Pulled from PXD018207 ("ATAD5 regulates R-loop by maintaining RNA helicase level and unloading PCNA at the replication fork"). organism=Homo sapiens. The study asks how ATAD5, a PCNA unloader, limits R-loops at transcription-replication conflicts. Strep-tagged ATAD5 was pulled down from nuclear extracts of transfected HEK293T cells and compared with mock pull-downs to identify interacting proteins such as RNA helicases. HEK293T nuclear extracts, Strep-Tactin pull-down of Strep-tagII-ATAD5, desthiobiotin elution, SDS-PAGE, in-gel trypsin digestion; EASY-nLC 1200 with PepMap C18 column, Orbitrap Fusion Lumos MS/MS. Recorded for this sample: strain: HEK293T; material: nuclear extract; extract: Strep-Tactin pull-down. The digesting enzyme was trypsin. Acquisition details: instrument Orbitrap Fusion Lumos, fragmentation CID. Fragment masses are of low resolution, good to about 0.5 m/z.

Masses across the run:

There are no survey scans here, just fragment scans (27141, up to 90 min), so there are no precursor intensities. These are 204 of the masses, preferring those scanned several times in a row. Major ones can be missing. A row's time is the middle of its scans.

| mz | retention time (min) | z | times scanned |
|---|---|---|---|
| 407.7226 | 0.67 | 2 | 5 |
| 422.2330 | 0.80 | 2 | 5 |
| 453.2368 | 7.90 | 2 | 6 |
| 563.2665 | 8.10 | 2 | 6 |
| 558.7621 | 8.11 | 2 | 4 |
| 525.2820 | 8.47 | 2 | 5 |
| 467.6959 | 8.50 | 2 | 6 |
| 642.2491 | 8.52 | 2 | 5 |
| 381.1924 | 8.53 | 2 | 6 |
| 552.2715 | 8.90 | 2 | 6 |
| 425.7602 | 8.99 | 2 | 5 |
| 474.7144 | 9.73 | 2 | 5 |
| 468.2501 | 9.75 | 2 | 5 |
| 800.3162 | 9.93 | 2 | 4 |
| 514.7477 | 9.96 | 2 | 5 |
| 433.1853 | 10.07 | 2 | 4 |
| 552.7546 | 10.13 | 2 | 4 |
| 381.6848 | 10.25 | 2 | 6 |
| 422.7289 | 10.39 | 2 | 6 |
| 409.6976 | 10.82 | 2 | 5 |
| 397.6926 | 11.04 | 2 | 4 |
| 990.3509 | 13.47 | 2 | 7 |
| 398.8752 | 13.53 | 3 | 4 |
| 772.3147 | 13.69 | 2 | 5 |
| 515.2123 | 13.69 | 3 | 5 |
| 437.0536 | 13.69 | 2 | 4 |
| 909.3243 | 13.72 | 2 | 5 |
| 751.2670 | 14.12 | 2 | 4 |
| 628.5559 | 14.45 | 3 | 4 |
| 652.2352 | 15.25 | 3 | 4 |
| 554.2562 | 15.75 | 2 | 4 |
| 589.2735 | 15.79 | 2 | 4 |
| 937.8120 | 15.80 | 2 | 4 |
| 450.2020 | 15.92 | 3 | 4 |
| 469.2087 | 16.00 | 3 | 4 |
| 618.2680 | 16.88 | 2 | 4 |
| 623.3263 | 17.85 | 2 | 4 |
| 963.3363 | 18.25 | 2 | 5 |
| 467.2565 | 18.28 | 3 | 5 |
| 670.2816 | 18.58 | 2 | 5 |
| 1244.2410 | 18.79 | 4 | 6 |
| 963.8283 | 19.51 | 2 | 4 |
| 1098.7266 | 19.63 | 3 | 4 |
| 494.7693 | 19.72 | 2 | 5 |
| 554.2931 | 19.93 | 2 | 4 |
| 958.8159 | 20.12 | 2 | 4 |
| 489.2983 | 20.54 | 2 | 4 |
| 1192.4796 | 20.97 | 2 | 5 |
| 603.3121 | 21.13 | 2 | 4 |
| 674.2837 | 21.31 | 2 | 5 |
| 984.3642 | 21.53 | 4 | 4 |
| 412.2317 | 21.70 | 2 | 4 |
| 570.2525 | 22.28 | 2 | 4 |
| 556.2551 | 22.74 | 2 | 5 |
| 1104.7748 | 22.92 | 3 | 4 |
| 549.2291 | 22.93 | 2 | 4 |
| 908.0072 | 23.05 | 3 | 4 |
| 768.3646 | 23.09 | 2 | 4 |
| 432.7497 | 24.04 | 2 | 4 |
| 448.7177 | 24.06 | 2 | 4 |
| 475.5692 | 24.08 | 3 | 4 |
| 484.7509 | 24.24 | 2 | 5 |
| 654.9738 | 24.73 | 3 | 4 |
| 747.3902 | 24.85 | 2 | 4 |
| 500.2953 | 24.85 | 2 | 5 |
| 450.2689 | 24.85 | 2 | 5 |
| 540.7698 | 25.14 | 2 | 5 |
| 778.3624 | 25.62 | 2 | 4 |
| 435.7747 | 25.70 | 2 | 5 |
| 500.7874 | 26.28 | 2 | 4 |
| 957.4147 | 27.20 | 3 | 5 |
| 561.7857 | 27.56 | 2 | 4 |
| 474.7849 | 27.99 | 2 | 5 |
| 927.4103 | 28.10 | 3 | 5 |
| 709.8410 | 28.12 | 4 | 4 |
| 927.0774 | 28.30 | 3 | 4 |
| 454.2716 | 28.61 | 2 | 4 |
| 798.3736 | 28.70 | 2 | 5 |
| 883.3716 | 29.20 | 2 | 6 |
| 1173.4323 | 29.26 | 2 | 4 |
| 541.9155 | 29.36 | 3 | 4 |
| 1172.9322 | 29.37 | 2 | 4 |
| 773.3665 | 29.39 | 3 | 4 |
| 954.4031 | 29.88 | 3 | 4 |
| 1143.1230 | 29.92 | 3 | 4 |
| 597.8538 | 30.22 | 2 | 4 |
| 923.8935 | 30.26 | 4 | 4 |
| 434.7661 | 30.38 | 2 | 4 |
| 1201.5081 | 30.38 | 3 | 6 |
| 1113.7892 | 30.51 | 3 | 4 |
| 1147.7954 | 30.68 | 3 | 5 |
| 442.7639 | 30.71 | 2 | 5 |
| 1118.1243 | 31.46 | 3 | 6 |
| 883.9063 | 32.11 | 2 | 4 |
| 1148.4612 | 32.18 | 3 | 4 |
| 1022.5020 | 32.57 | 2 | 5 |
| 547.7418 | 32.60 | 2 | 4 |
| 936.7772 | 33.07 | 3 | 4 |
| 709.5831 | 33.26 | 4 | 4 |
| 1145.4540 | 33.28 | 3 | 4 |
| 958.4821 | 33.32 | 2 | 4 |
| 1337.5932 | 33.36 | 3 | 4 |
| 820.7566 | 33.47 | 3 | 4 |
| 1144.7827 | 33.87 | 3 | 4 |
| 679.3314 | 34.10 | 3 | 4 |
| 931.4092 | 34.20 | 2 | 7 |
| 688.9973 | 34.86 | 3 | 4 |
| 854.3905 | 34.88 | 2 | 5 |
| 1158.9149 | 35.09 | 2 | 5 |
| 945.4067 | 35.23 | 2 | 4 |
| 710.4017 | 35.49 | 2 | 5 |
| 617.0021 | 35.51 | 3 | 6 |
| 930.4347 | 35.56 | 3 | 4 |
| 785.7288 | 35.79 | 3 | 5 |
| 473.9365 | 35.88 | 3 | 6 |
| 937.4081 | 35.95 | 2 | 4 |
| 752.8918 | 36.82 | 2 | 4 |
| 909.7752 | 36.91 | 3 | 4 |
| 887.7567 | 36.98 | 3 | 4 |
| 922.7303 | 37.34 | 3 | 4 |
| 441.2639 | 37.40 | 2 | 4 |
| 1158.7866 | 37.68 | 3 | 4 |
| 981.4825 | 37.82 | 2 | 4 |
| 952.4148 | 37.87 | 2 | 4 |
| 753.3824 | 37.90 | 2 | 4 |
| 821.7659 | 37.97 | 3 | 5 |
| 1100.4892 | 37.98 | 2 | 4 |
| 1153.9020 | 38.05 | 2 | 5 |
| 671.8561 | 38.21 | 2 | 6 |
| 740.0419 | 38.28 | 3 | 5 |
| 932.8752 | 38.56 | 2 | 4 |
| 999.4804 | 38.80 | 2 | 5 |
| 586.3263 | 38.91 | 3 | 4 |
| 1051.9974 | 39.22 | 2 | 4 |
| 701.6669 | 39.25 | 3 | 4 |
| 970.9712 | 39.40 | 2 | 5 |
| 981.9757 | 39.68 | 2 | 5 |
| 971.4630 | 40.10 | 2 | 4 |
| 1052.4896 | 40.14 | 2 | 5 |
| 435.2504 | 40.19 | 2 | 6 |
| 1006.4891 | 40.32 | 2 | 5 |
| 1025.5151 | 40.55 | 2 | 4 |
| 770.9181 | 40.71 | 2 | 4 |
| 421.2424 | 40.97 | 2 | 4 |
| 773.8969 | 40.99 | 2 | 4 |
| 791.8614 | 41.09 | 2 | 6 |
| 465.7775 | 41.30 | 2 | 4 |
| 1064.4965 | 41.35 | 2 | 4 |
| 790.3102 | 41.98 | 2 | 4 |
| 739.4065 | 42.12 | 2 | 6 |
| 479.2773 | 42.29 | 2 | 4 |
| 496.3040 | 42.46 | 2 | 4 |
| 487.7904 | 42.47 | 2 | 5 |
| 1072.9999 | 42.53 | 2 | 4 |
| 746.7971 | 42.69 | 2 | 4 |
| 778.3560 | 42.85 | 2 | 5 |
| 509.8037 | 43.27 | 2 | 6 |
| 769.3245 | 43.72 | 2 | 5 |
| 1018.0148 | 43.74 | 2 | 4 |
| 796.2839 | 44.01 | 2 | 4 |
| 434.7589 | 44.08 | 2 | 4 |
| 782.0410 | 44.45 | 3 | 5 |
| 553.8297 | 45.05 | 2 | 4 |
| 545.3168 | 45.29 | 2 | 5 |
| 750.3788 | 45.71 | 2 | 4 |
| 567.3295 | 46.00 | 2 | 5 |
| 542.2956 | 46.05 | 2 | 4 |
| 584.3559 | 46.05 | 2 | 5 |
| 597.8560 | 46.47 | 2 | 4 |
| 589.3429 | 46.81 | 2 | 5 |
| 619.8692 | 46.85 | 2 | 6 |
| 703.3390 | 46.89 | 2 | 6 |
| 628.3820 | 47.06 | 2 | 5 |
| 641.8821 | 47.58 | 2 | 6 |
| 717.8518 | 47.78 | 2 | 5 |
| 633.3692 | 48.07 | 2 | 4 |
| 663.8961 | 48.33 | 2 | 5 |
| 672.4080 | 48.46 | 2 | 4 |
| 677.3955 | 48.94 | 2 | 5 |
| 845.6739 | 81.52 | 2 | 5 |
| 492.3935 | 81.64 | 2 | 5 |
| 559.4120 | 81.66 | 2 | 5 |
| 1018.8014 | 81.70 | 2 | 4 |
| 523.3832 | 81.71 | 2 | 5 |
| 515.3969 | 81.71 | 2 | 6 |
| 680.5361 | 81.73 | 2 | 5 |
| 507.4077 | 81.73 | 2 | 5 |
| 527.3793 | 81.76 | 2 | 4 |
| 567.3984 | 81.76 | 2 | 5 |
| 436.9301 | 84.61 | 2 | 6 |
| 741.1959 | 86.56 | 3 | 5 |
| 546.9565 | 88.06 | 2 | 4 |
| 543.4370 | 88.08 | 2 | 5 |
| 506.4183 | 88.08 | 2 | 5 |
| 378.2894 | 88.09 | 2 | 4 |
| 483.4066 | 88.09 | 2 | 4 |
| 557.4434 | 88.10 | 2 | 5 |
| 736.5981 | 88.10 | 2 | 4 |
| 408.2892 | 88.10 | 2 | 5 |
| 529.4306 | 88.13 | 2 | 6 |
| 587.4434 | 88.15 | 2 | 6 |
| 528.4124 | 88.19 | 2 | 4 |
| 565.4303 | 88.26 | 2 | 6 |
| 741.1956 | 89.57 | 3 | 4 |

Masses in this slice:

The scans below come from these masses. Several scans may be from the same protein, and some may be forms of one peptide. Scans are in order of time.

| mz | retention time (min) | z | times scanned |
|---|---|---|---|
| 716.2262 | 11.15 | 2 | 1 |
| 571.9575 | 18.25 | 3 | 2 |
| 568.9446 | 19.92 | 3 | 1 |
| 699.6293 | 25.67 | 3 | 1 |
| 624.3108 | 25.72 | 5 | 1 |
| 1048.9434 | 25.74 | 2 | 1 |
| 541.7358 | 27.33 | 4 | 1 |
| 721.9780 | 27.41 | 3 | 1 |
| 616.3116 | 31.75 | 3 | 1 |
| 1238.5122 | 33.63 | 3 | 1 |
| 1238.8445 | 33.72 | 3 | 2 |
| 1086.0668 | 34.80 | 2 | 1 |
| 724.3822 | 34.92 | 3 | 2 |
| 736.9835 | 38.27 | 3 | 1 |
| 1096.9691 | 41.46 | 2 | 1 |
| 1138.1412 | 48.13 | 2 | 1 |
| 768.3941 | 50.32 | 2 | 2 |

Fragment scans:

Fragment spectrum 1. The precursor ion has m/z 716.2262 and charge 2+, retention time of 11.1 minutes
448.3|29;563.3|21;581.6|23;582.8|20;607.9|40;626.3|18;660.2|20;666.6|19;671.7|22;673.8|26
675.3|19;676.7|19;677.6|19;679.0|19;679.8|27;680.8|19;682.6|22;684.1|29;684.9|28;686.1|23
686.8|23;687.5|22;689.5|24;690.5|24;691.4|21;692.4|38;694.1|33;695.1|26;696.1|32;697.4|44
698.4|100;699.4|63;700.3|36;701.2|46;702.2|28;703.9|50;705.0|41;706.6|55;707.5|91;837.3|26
Candidates, best first: {"GC[Carbamidomethyl]C[Carbamidomethyl]GC[Carbamidomethyl]GGC[Carbamidomethyl]GGC[Carbamidomethyl]GGR": 0.90}
Source protein: Small cysteine and glycine repeat-containing protein 2 (SCYGR2, A0A286YFB4)
Fragment assignments: 563.3 -> y6, 837.3 -> y9, 607.9 -> y12(2+), 707.5 -> p-H2O(2+)

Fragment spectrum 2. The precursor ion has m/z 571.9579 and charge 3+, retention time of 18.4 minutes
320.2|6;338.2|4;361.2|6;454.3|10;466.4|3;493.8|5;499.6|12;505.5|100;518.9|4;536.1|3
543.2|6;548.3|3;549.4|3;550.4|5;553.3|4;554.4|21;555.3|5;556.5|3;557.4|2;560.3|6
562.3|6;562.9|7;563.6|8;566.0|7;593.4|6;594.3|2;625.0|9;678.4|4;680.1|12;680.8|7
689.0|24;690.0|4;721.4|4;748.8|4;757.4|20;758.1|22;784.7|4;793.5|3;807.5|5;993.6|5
Candidates, best first: {"SLHQLVEADKC[Carbamidomethyl]GTQK": 0.99}
Source protein: Keratin, type I cuticular Ha7 (KRT37, O76014) (or a close relative), a common contaminant
Fragment assignments: 593.4 -> y5, 721.4 -> y6, 454.3 -> y8(2+), 518.9 -> y9(2+), 625.0 -> y11(2+), 689.0 -> y12(2+), 757.4 -> y13(2+), 505.5 -> y13(3+), 338.2 -> b3, 466.4 -> b4, 678.4 -> b6, 807.5 -> b7, 993.6 -> b9, 784.7 -> b14(2+), 680.1 -> y12-H2O(2+), 499.6 -> y13-H2O(3+), 320.2 -> b3-H2O, 594.3 -> y5 13C

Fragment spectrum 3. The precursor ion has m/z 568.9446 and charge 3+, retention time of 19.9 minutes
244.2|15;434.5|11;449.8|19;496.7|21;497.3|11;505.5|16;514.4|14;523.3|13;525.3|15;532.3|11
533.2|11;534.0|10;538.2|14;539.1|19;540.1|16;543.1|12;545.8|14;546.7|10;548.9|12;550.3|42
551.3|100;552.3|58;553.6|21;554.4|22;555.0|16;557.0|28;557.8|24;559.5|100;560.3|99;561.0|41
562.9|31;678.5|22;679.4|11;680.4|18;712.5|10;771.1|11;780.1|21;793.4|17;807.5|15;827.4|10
Candidates, best first: {"SLHQLVEADKC[Trioxidation]GTQK": 0.35}
Source protein: Keratin, type I cuticular Ha7 (KRT37, O76014) (or a close relative), a common contaminant, if the peptide is right
Fragment assignments: 712.5 -> y6, 827.4 -> y7, 449.8 -> y8(2+), 514.4 -> y9(2+), 678.5 -> b6, 807.5 -> b7, 497.3 -> b9(2+), 561.0 -> b10(2+), 780.1 -> b14(2+), 562.9 -> p-H2O(3+), 679.4 -> b6 13C

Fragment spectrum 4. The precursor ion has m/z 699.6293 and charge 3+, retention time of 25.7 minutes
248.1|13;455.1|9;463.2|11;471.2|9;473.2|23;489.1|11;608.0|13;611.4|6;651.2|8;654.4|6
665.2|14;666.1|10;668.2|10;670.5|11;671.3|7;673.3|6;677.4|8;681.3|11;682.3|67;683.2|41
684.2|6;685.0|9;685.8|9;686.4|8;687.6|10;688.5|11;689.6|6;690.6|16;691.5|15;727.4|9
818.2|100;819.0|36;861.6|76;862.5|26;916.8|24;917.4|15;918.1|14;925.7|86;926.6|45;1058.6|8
Candidates, best first: {"SC[Carbamidomethyl]QSPC[Carbamidomethyl]YRPAYGSTFC[Carbamidomethyl]R": 0.99}
Source protein: Keratin-associated protein 13-2 (KRTAP13-2, Q52LG2) (or a close relative), a common contaminant
Fragment assignments: 670.5 -> y5, 727.4 -> y6, 1058.6 -> y9, 608.0 -> y10(2+), 818.2 -> y13(2+), 861.6 -> y14(2+), 925.7 -> y15(2+), 248.1 -> b2, 463.2 -> b4, 685.8 -> b11(2+), 611.4 -> y15-H2O(3+)

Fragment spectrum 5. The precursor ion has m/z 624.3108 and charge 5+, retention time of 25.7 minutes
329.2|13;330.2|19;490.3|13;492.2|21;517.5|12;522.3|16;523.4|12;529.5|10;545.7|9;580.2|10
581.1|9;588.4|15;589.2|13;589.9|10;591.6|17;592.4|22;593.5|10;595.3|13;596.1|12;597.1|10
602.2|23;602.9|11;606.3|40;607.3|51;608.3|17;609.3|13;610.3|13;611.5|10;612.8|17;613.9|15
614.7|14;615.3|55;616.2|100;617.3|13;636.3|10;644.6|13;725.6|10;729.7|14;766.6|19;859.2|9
Candidates, best first: {"HQNVQLPREGQEDQGLTKDYGNSPLHR isolated at M+1": 0.75}
Source protein: Polypyrimidine tract-binding protein 1 (PTBP1, P26599), if the peptide is right
Fragment assignments: 522.3 -> y4, 729.7 -> y13(2+), 607.3 -> b5, 766.6 -> b13(2+), 859.2 -> b15(2+), 608.3 -> b5 13C

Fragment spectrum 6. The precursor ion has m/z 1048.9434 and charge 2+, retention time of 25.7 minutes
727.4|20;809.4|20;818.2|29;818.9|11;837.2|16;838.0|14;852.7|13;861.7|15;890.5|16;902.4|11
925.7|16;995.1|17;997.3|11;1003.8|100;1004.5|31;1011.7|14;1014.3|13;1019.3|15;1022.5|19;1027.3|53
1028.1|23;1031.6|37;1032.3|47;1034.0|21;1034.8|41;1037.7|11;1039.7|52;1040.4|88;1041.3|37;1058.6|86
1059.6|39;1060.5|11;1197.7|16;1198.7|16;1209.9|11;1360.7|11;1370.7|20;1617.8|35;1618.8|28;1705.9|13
Same neutral mass as scan 4, in a different charge state and at about the same time. Recurring here: scan 4's y6, y9, y13(2+), y14(2+) and y15(2+).
Candidates, best first: {"SC[Carbamidomethyl]QSPC[Carbamidomethyl]YRPAYGSTFC[Carbamidomethyl]R": 0.90}
Source protein: Keratin-associated protein 13-2 (KRTAP13-2, Q52LG2) (or a close relative), a common contaminant
Fragment assignments: 727.4 -> y6, 890.5 -> y7, 1058.6 -> y9, 818.2 -> y13(2+), 861.7 -> y14(2+), 925.7 -> y15(2+), 1039.7 -> b8, 1370.7 -> b11, 1197.7 -> y10-NH3, 1360.7 -> y11-NH3, 852.7 -> y14-H2O(2+), 1022.5 -> b8-NH3, 1040.4 -> p-H2O(2+), 1059.6 -> y9 13C

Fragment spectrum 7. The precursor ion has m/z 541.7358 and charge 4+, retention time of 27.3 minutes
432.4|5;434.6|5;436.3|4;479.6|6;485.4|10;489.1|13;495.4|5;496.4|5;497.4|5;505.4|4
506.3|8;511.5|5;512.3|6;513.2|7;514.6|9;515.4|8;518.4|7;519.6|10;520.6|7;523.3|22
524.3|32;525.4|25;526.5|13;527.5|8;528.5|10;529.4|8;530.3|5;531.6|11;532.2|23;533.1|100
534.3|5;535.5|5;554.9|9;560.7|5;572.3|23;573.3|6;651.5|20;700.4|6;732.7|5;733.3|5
Candidates, best first: {"SKC[Carbamidomethyl]HESTVC[Carbamidomethyl]PDYQSYFR": 0.90}
Source protein: Keratin, type I cuticular Ha7 (KRT37, O76014) (or a close relative), a common contaminant
Fragment assignments: 485.4 -> y3, 572.3 -> y4, 700.4 -> y5, 513.2 -> b4, 651.5 -> b11(2+), 489.1 -> b12(3+), 573.3 -> y4 13C

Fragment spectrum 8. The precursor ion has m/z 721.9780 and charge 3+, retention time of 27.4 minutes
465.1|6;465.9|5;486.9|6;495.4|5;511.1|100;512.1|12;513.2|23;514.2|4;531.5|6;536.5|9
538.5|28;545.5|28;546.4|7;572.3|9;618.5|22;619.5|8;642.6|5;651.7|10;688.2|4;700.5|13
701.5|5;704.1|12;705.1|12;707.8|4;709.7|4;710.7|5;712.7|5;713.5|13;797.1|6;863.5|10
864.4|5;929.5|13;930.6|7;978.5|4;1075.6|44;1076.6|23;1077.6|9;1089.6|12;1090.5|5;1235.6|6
The same neutral mass as scan 7, at another charge and at about the same time. Shared peaks include scan 7's b4, b11(2+), y4 and y5.
Candidates, best first: {"SKC[Carbamidomethyl]HESTVC[Carbamidomethyl]PDYQSYFR": 0.99}
Source protein: Keratin, type I cuticular Ha7 (KRT37, O76014) (or a close relative), a common contaminant
Fragment assignments: 572.3 -> y4, 700.5 -> y5, 863.5 -> y6, 978.5 -> y7, 1075.6 -> y8, 538.5 -> y8(2+), 1235.6 -> y9, 618.5 -> y9(2+), 513.2 -> b4, 929.5 -> b8, 1089.6 -> b9, 545.5 -> b9(2+), 651.7 -> b11(2+), 797.1 -> b13(2+), 536.5 -> b9-H2O(2+), 514.2 -> b4 13C, 701.5 -> y5 13C, 864.4 -> y6 13C, 930.6 -> b8 13C, 1076.6 -> y8 13C, 1090.5 -> b9 13C

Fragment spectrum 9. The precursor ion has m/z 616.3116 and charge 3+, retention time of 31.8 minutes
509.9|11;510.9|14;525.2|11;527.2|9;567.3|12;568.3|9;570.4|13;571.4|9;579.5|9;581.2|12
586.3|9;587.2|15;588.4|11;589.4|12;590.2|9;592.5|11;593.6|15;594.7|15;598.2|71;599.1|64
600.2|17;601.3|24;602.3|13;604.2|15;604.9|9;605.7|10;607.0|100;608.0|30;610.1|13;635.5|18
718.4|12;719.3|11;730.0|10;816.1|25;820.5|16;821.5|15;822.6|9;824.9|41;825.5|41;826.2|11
Candidates, best first: {"VVYREYTDGEFVEIK": 0.90}
Source protein: Ferroxidase HEPHL1 (HEPHL1, Q6MZM0)
Fragment assignments: 635.5 -> y5, 824.9 -> y13(2+), 607.0 -> b10(2+), 730.0 -> b12(2+)

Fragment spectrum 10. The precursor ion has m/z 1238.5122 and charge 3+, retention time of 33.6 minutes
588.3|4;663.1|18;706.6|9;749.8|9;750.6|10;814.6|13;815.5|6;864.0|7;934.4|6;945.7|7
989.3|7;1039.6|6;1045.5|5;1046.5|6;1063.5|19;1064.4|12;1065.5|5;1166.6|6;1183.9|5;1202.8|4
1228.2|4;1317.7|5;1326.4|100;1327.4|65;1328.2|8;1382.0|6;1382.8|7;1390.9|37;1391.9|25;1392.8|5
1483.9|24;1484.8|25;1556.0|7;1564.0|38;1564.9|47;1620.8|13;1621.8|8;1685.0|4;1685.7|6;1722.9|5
Candidates, best first: {"GC[Carbamidomethyl]QEIC[Carbamidomethyl]WEPTSC[Carbamidomethyl]QTSYVESSPC[Carbamidomethyl]QTSC[Carbamidomethyl]YRPR": 0.90}
Source protein: Keratin-associated protein 13-2 (KRTAP13-2, Q52LG2) (or a close relative), a common contaminant
Fragment assignments: 663.1 -> y10(2+), 706.6 -> y11(2+), 749.8 -> y12(2+), 814.6 -> y13(2+), 864.0 -> y14(2+), 945.7 -> y15(2+), 989.3 -> y16(2+), 1039.6 -> y17(2+), 1183.9 -> y19(2+), 1326.4 -> y22(2+), 1390.9 -> y23(2+), 1483.9 -> y24(2+), 1564.0 -> y25(2+), 1685.0 -> y27(2+), 588.3 -> b5, 934.4 -> b7, 1063.5 -> b8, 1045.5 -> b8-H2O, 1046.5 -> b8-NH3, 1064.4 -> b8 13C

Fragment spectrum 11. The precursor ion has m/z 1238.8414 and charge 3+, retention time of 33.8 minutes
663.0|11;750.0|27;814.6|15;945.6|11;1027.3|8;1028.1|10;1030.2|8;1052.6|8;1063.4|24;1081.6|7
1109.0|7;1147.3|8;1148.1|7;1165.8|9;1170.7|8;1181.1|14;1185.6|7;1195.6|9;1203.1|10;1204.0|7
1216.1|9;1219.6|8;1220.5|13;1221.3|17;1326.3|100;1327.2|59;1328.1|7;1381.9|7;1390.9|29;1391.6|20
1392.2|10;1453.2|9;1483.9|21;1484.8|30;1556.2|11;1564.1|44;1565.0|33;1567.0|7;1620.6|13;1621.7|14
Compared with scan 10, the neutral mass is about 0.99 Da heavier. Recurring here: scan 10's y10(2+), y12(2+), y13(2+), y15(2+), y22(2+), y23(2+), y24(2+) and y25(2+).
Candidates, best first: {"GC[Carbamidomethyl]QEIC[Carbamidomethyl]WEPTSC[Carbamidomethyl]Q[Deamidated]TSYVESSPC[Carbamidomethyl]QTSC[Carbamidomethyl]YRPR": 0.50, "GC[Carbamidomethyl]QEIC[Carbamidomethyl]WEPTSC[Carbamidomethyl]QTSYVESSPC[Carbamidomethyl]Q[Deamidated]TSC[Carbamidomethyl]YRPR": 0.15, "GC[Carbamidomethyl]QEIC[Carbamidomethyl]WEPTSC[Carbamidomethyl]QTSYVESSPC[Carbamidomethyl]QTSC[Carbamidomethyl]YRPR isolated at M+1": 0.10}
Source protein: Keratin-associated protein 13-2 (KRTAP13-2, Q52LG2) (or a close relative), a common contaminant, if the peptide is right
Fragment assignments for the leading candidate: 663.0 -> y10(2+), 750.0 -> y12(2+), 814.6 -> y13(2+), 945.6 -> y15(2+), 1326.3 -> y22(2+), 1390.9 -> y23(2+), 1483.9 -> y24(2+), 1564.1 -> y25(2+), 1063.4 -> b8, 1109.0 -> b18(2+), 1620.6 -> b13-NH3 or y26(2+)

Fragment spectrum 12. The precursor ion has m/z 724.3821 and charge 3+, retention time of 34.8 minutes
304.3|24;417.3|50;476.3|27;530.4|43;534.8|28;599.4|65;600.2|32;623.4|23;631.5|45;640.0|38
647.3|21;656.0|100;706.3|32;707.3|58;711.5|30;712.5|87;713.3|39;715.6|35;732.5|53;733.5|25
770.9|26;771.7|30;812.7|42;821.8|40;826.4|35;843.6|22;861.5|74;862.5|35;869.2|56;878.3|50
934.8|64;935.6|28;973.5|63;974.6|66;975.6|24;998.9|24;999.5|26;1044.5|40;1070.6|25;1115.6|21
Candidates, best first: {"VRQLEQENAELETTLLER": 0.99}
Source protein: Keratin, type I cuticular Ha7 (KRT37, O76014) (or a close relative), a common contaminant
Fragment assignments: 304.3 -> y2, 417.3 -> y3, 530.4 -> y4, 631.5 -> y5, 732.5 -> y6, 861.5 -> y7, 974.6 -> y8, 534.8 -> b9(2+), 599.4 -> b10(2+), 656.0 -> b11(2+), 770.9 -> b13(2+), 821.8 -> b14(2+), 878.3 -> b15(2+), 934.8 -> b16(2+), 999.5 -> b17(2+), 843.6 -> y7-H2O, 711.5 -> b12-H2O(2+), 647.3 -> b11-H2O(2+) or b11-NH3(2+), 733.5 -> y6 13C, 862.5 -> y7 13C, 975.6 -> y8 13C

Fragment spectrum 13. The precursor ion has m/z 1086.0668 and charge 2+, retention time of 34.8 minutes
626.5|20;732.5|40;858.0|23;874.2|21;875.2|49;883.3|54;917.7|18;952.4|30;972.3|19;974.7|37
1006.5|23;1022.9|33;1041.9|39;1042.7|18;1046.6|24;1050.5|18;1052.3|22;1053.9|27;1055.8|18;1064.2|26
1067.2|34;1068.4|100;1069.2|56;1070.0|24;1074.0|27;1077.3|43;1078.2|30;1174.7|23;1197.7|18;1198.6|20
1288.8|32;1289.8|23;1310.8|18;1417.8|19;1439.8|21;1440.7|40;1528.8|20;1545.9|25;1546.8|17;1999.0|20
Candidates, best first: {"VRQLEQENAELETTLLER": 0.90}
Source protein: Keratin, type I cuticular Ha7 (KRT37, O76014) (or a close relative), a common contaminant
Fragment assignments: 732.5 -> y6, 974.7 -> y8, 1174.7 -> y10, 1288.8 -> y11, 1417.8 -> y12, 1545.9 -> y13, 626.5 -> b5, 883.3 -> b7, 1068.4 -> b9, 1197.7 -> b10, 1310.8 -> b11, 1439.8 -> b12, 1528.8 -> y13-NH3, 1050.5 -> b9-H2O, 1077.3 -> p-H2O(2+), 1069.2 -> b9 13C, 1289.8 -> y11 13C, 1546.8 -> y13 13C

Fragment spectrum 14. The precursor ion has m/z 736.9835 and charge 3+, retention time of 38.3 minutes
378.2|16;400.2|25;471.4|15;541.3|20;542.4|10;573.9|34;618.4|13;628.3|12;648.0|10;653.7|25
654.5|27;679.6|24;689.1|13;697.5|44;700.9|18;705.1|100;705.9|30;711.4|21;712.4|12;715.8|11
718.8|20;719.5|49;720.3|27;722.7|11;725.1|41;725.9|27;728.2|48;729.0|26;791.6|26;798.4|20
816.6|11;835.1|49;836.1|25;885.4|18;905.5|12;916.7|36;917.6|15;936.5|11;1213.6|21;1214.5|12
Candidates, best first: {"[Acetyl]-TSFYSTSSC[Carbamidomethyl]PLGC[Carbamidomethyl]TM[Oxidation]APGAR": 0.99}
Source protein: Keratin, type I cuticular Ha7 (KRT37, O76014) (or a close relative), a common contaminant
Fragment assignments: 400.2 -> y4, 471.4 -> y5, 618.4 -> y6, 719.5 -> y7, 936.5 -> y9, 573.9 -> y11(2+), 653.7 -> y12(2+), 697.5 -> y13(2+), 791.6 -> y15(2+), 835.1 -> y16(2+), 916.7 -> y17(2+), 378.2 -> b3, 541.3 -> b4, 628.3 -> b5, 905.5 -> b16(2+), 711.4 -> b6-H2O, 798.4 -> b7-H2O, 885.4 -> b8-H2O, 712.4 -> b6-H2O 13C

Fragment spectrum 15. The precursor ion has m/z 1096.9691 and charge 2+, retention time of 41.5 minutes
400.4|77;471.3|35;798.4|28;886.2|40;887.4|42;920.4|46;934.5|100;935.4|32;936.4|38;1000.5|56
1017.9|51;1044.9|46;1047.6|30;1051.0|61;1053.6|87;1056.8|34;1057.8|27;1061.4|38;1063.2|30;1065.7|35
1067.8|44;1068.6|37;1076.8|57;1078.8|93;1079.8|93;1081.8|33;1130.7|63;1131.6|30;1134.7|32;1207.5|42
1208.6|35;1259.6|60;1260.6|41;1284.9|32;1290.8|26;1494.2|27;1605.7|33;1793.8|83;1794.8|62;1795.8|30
Relative to scan 14, the neutral mass is about 16.01 Da lighter. Shared peaks include scan 14's y4 and y5. Moved by the same mass: scan 14's y9 to 920.4.
Candidates, best first: {"[Acetyl]-TSFYSTSSC[Carbamidomethyl]PLGC[Carbamidomethyl]TMAPGAR": 0.90}
Source protein: Keratin, type I cuticular Ha7 (KRT37, O76014) (or a close relative), a common contaminant
Fragment assignments: 400.4 -> y4, 471.3 -> y5, 920.4 -> y9, 1130.7 -> y11, 1290.8 -> y12, 1793.8 -> b16, 798.4 -> b7-H2O, 1131.6 -> y11 13C, 1794.8 -> b16 13C

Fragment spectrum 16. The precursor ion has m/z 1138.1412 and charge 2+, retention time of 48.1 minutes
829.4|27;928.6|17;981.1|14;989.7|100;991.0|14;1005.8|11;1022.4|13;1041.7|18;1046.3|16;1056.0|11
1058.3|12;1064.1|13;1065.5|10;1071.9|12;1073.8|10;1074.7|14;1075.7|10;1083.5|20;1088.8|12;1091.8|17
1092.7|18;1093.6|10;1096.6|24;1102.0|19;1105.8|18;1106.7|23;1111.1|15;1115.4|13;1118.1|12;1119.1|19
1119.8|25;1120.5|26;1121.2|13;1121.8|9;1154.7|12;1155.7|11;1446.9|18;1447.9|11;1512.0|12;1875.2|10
Candidates, best first: {"IAIPGLAGAGNSVLLVSNLNPER": 0.90}
Source protein: Polypyrimidine tract-binding protein 1 (PTBP1, P26599)
Fragment assignments: 829.4 -> y7, 928.6 -> y8, 1041.7 -> y9, 1154.7 -> y10, 1512.0 -> y14, 989.7 -> y20(2+), 1046.3 -> y21(2+), 1121.8 -> b13, 1446.9 -> b16, 1875.2 -> b20, 1155.7 -> y10 13C, 1447.9 -> b16 13C

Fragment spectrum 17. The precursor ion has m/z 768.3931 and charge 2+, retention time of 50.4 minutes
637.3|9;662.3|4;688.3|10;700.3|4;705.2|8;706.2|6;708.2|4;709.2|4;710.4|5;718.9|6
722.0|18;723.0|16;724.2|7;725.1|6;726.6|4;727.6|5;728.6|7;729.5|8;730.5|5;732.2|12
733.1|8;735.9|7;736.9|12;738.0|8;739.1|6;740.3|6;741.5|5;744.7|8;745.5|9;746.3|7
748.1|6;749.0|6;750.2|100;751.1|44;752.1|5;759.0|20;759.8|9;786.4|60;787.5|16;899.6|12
Candidates, best first: unidentified

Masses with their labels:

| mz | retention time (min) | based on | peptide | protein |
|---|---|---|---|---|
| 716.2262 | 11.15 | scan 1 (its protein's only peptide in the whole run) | GC[Carbamidomethyl]C[Carbamidomethyl]GC[Carbamidomethyl]GGC[Carbamidomethyl]GGC[Carbamidomethyl]GGR | SCYGR2 (rests on one peptide) |
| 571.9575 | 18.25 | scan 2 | SLHQLVEADKC[Carbamidomethyl]GTQK | KRT37 (or a close relative), a contaminant |
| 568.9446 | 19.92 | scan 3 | SLHQLVEADKC[Trioxidation]GTQK (only a guess) | KRT37 (or a close relative), a contaminant, if the peptide is right |
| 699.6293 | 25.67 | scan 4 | SC[Carbamidomethyl]QSPC[Carbamidomethyl]YRPAYGSTFC[Carbamidomethyl]R | KRTAP13-2 (or a close relative), a contaminant |
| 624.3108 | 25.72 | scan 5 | HQNVQLPREGQEDQGLTKDYGNSPLHR isolated at M+1 (uncertain) | PTBP1, if the peptide is right |
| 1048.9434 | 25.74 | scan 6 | SC[Carbamidomethyl]QSPC[Carbamidomethyl]YRPAYGSTFC[Carbamidomethyl]R | KRTAP13-2 (or a close relative), a contaminant |
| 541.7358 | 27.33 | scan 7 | SKC[Carbamidomethyl]HESTVC[Carbamidomethyl]PDYQSYFR | KRT37 (or a close relative), a contaminant |
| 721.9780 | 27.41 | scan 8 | SKC[Carbamidomethyl]HESTVC[Carbamidomethyl]PDYQSYFR | KRT37 (or a close relative), a contaminant |
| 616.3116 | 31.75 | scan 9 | VVYREYTDGEFVEIK | HEPHL1 |
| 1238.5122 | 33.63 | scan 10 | GC[Carbamidomethyl]QEIC[Carbamidomethyl]WEPTSC[Carbamidomethyl]QTSYVESSPC[Carbamidomethyl]QTSC[Carbamidomethyl]YRPR | KRTAP13-2 (or a close relative), a contaminant |
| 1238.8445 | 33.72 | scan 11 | GC[Carbamidomethyl]QEIC[Carbamidomethyl]WEPTSC[Carbamidomethyl]Q[Deamidated]TSYVESSPC[Carbamidomethyl]QTSC[Carbamidomethyl]YRPR (uncertain) | KRTAP13-2 (or a close relative), a contaminant, if the peptide is right |
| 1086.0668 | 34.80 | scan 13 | VRQLEQENAELETTLLER | KRT37 (or a close relative), a contaminant |
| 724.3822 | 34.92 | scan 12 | VRQLEQENAELETTLLER | KRT37 (or a close relative), a contaminant |
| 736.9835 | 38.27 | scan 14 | [Acetyl]-TSFYSTSSC[Carbamidomethyl]PLGC[Carbamidomethyl]TM[Oxidation]APGAR | KRT37 (or a close relative), a contaminant |
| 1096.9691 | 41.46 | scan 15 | [Acetyl]-TSFYSTSSC[Carbamidomethyl]PLGC[Carbamidomethyl]TMAPGAR | KRT37 (or a close relative), a contaminant |
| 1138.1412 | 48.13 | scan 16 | IAIPGLAGAGNSVLLVSNLNPER | PTBP1 |
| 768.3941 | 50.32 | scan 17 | unlabelled | - |

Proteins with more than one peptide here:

- Scans 2, 7, 8, 12, 13, 14 and 15: 4 peptides of Keratin, type I cuticular Ha7 (KRT37, O76014), a common contaminant. These scans cover residues 2-21, 122-156 and 198-212 of its 449 residues. Scan 3 may belong here too.
- Scans 4, 6 and 10: 2 peptides of Keratin-associated protein 13-2 (KRTAP13-2, Q52LG2), a common contaminant. These scans cover residues 55-84 and 156-172 of its 175 residues. Scan 11 may belong here too.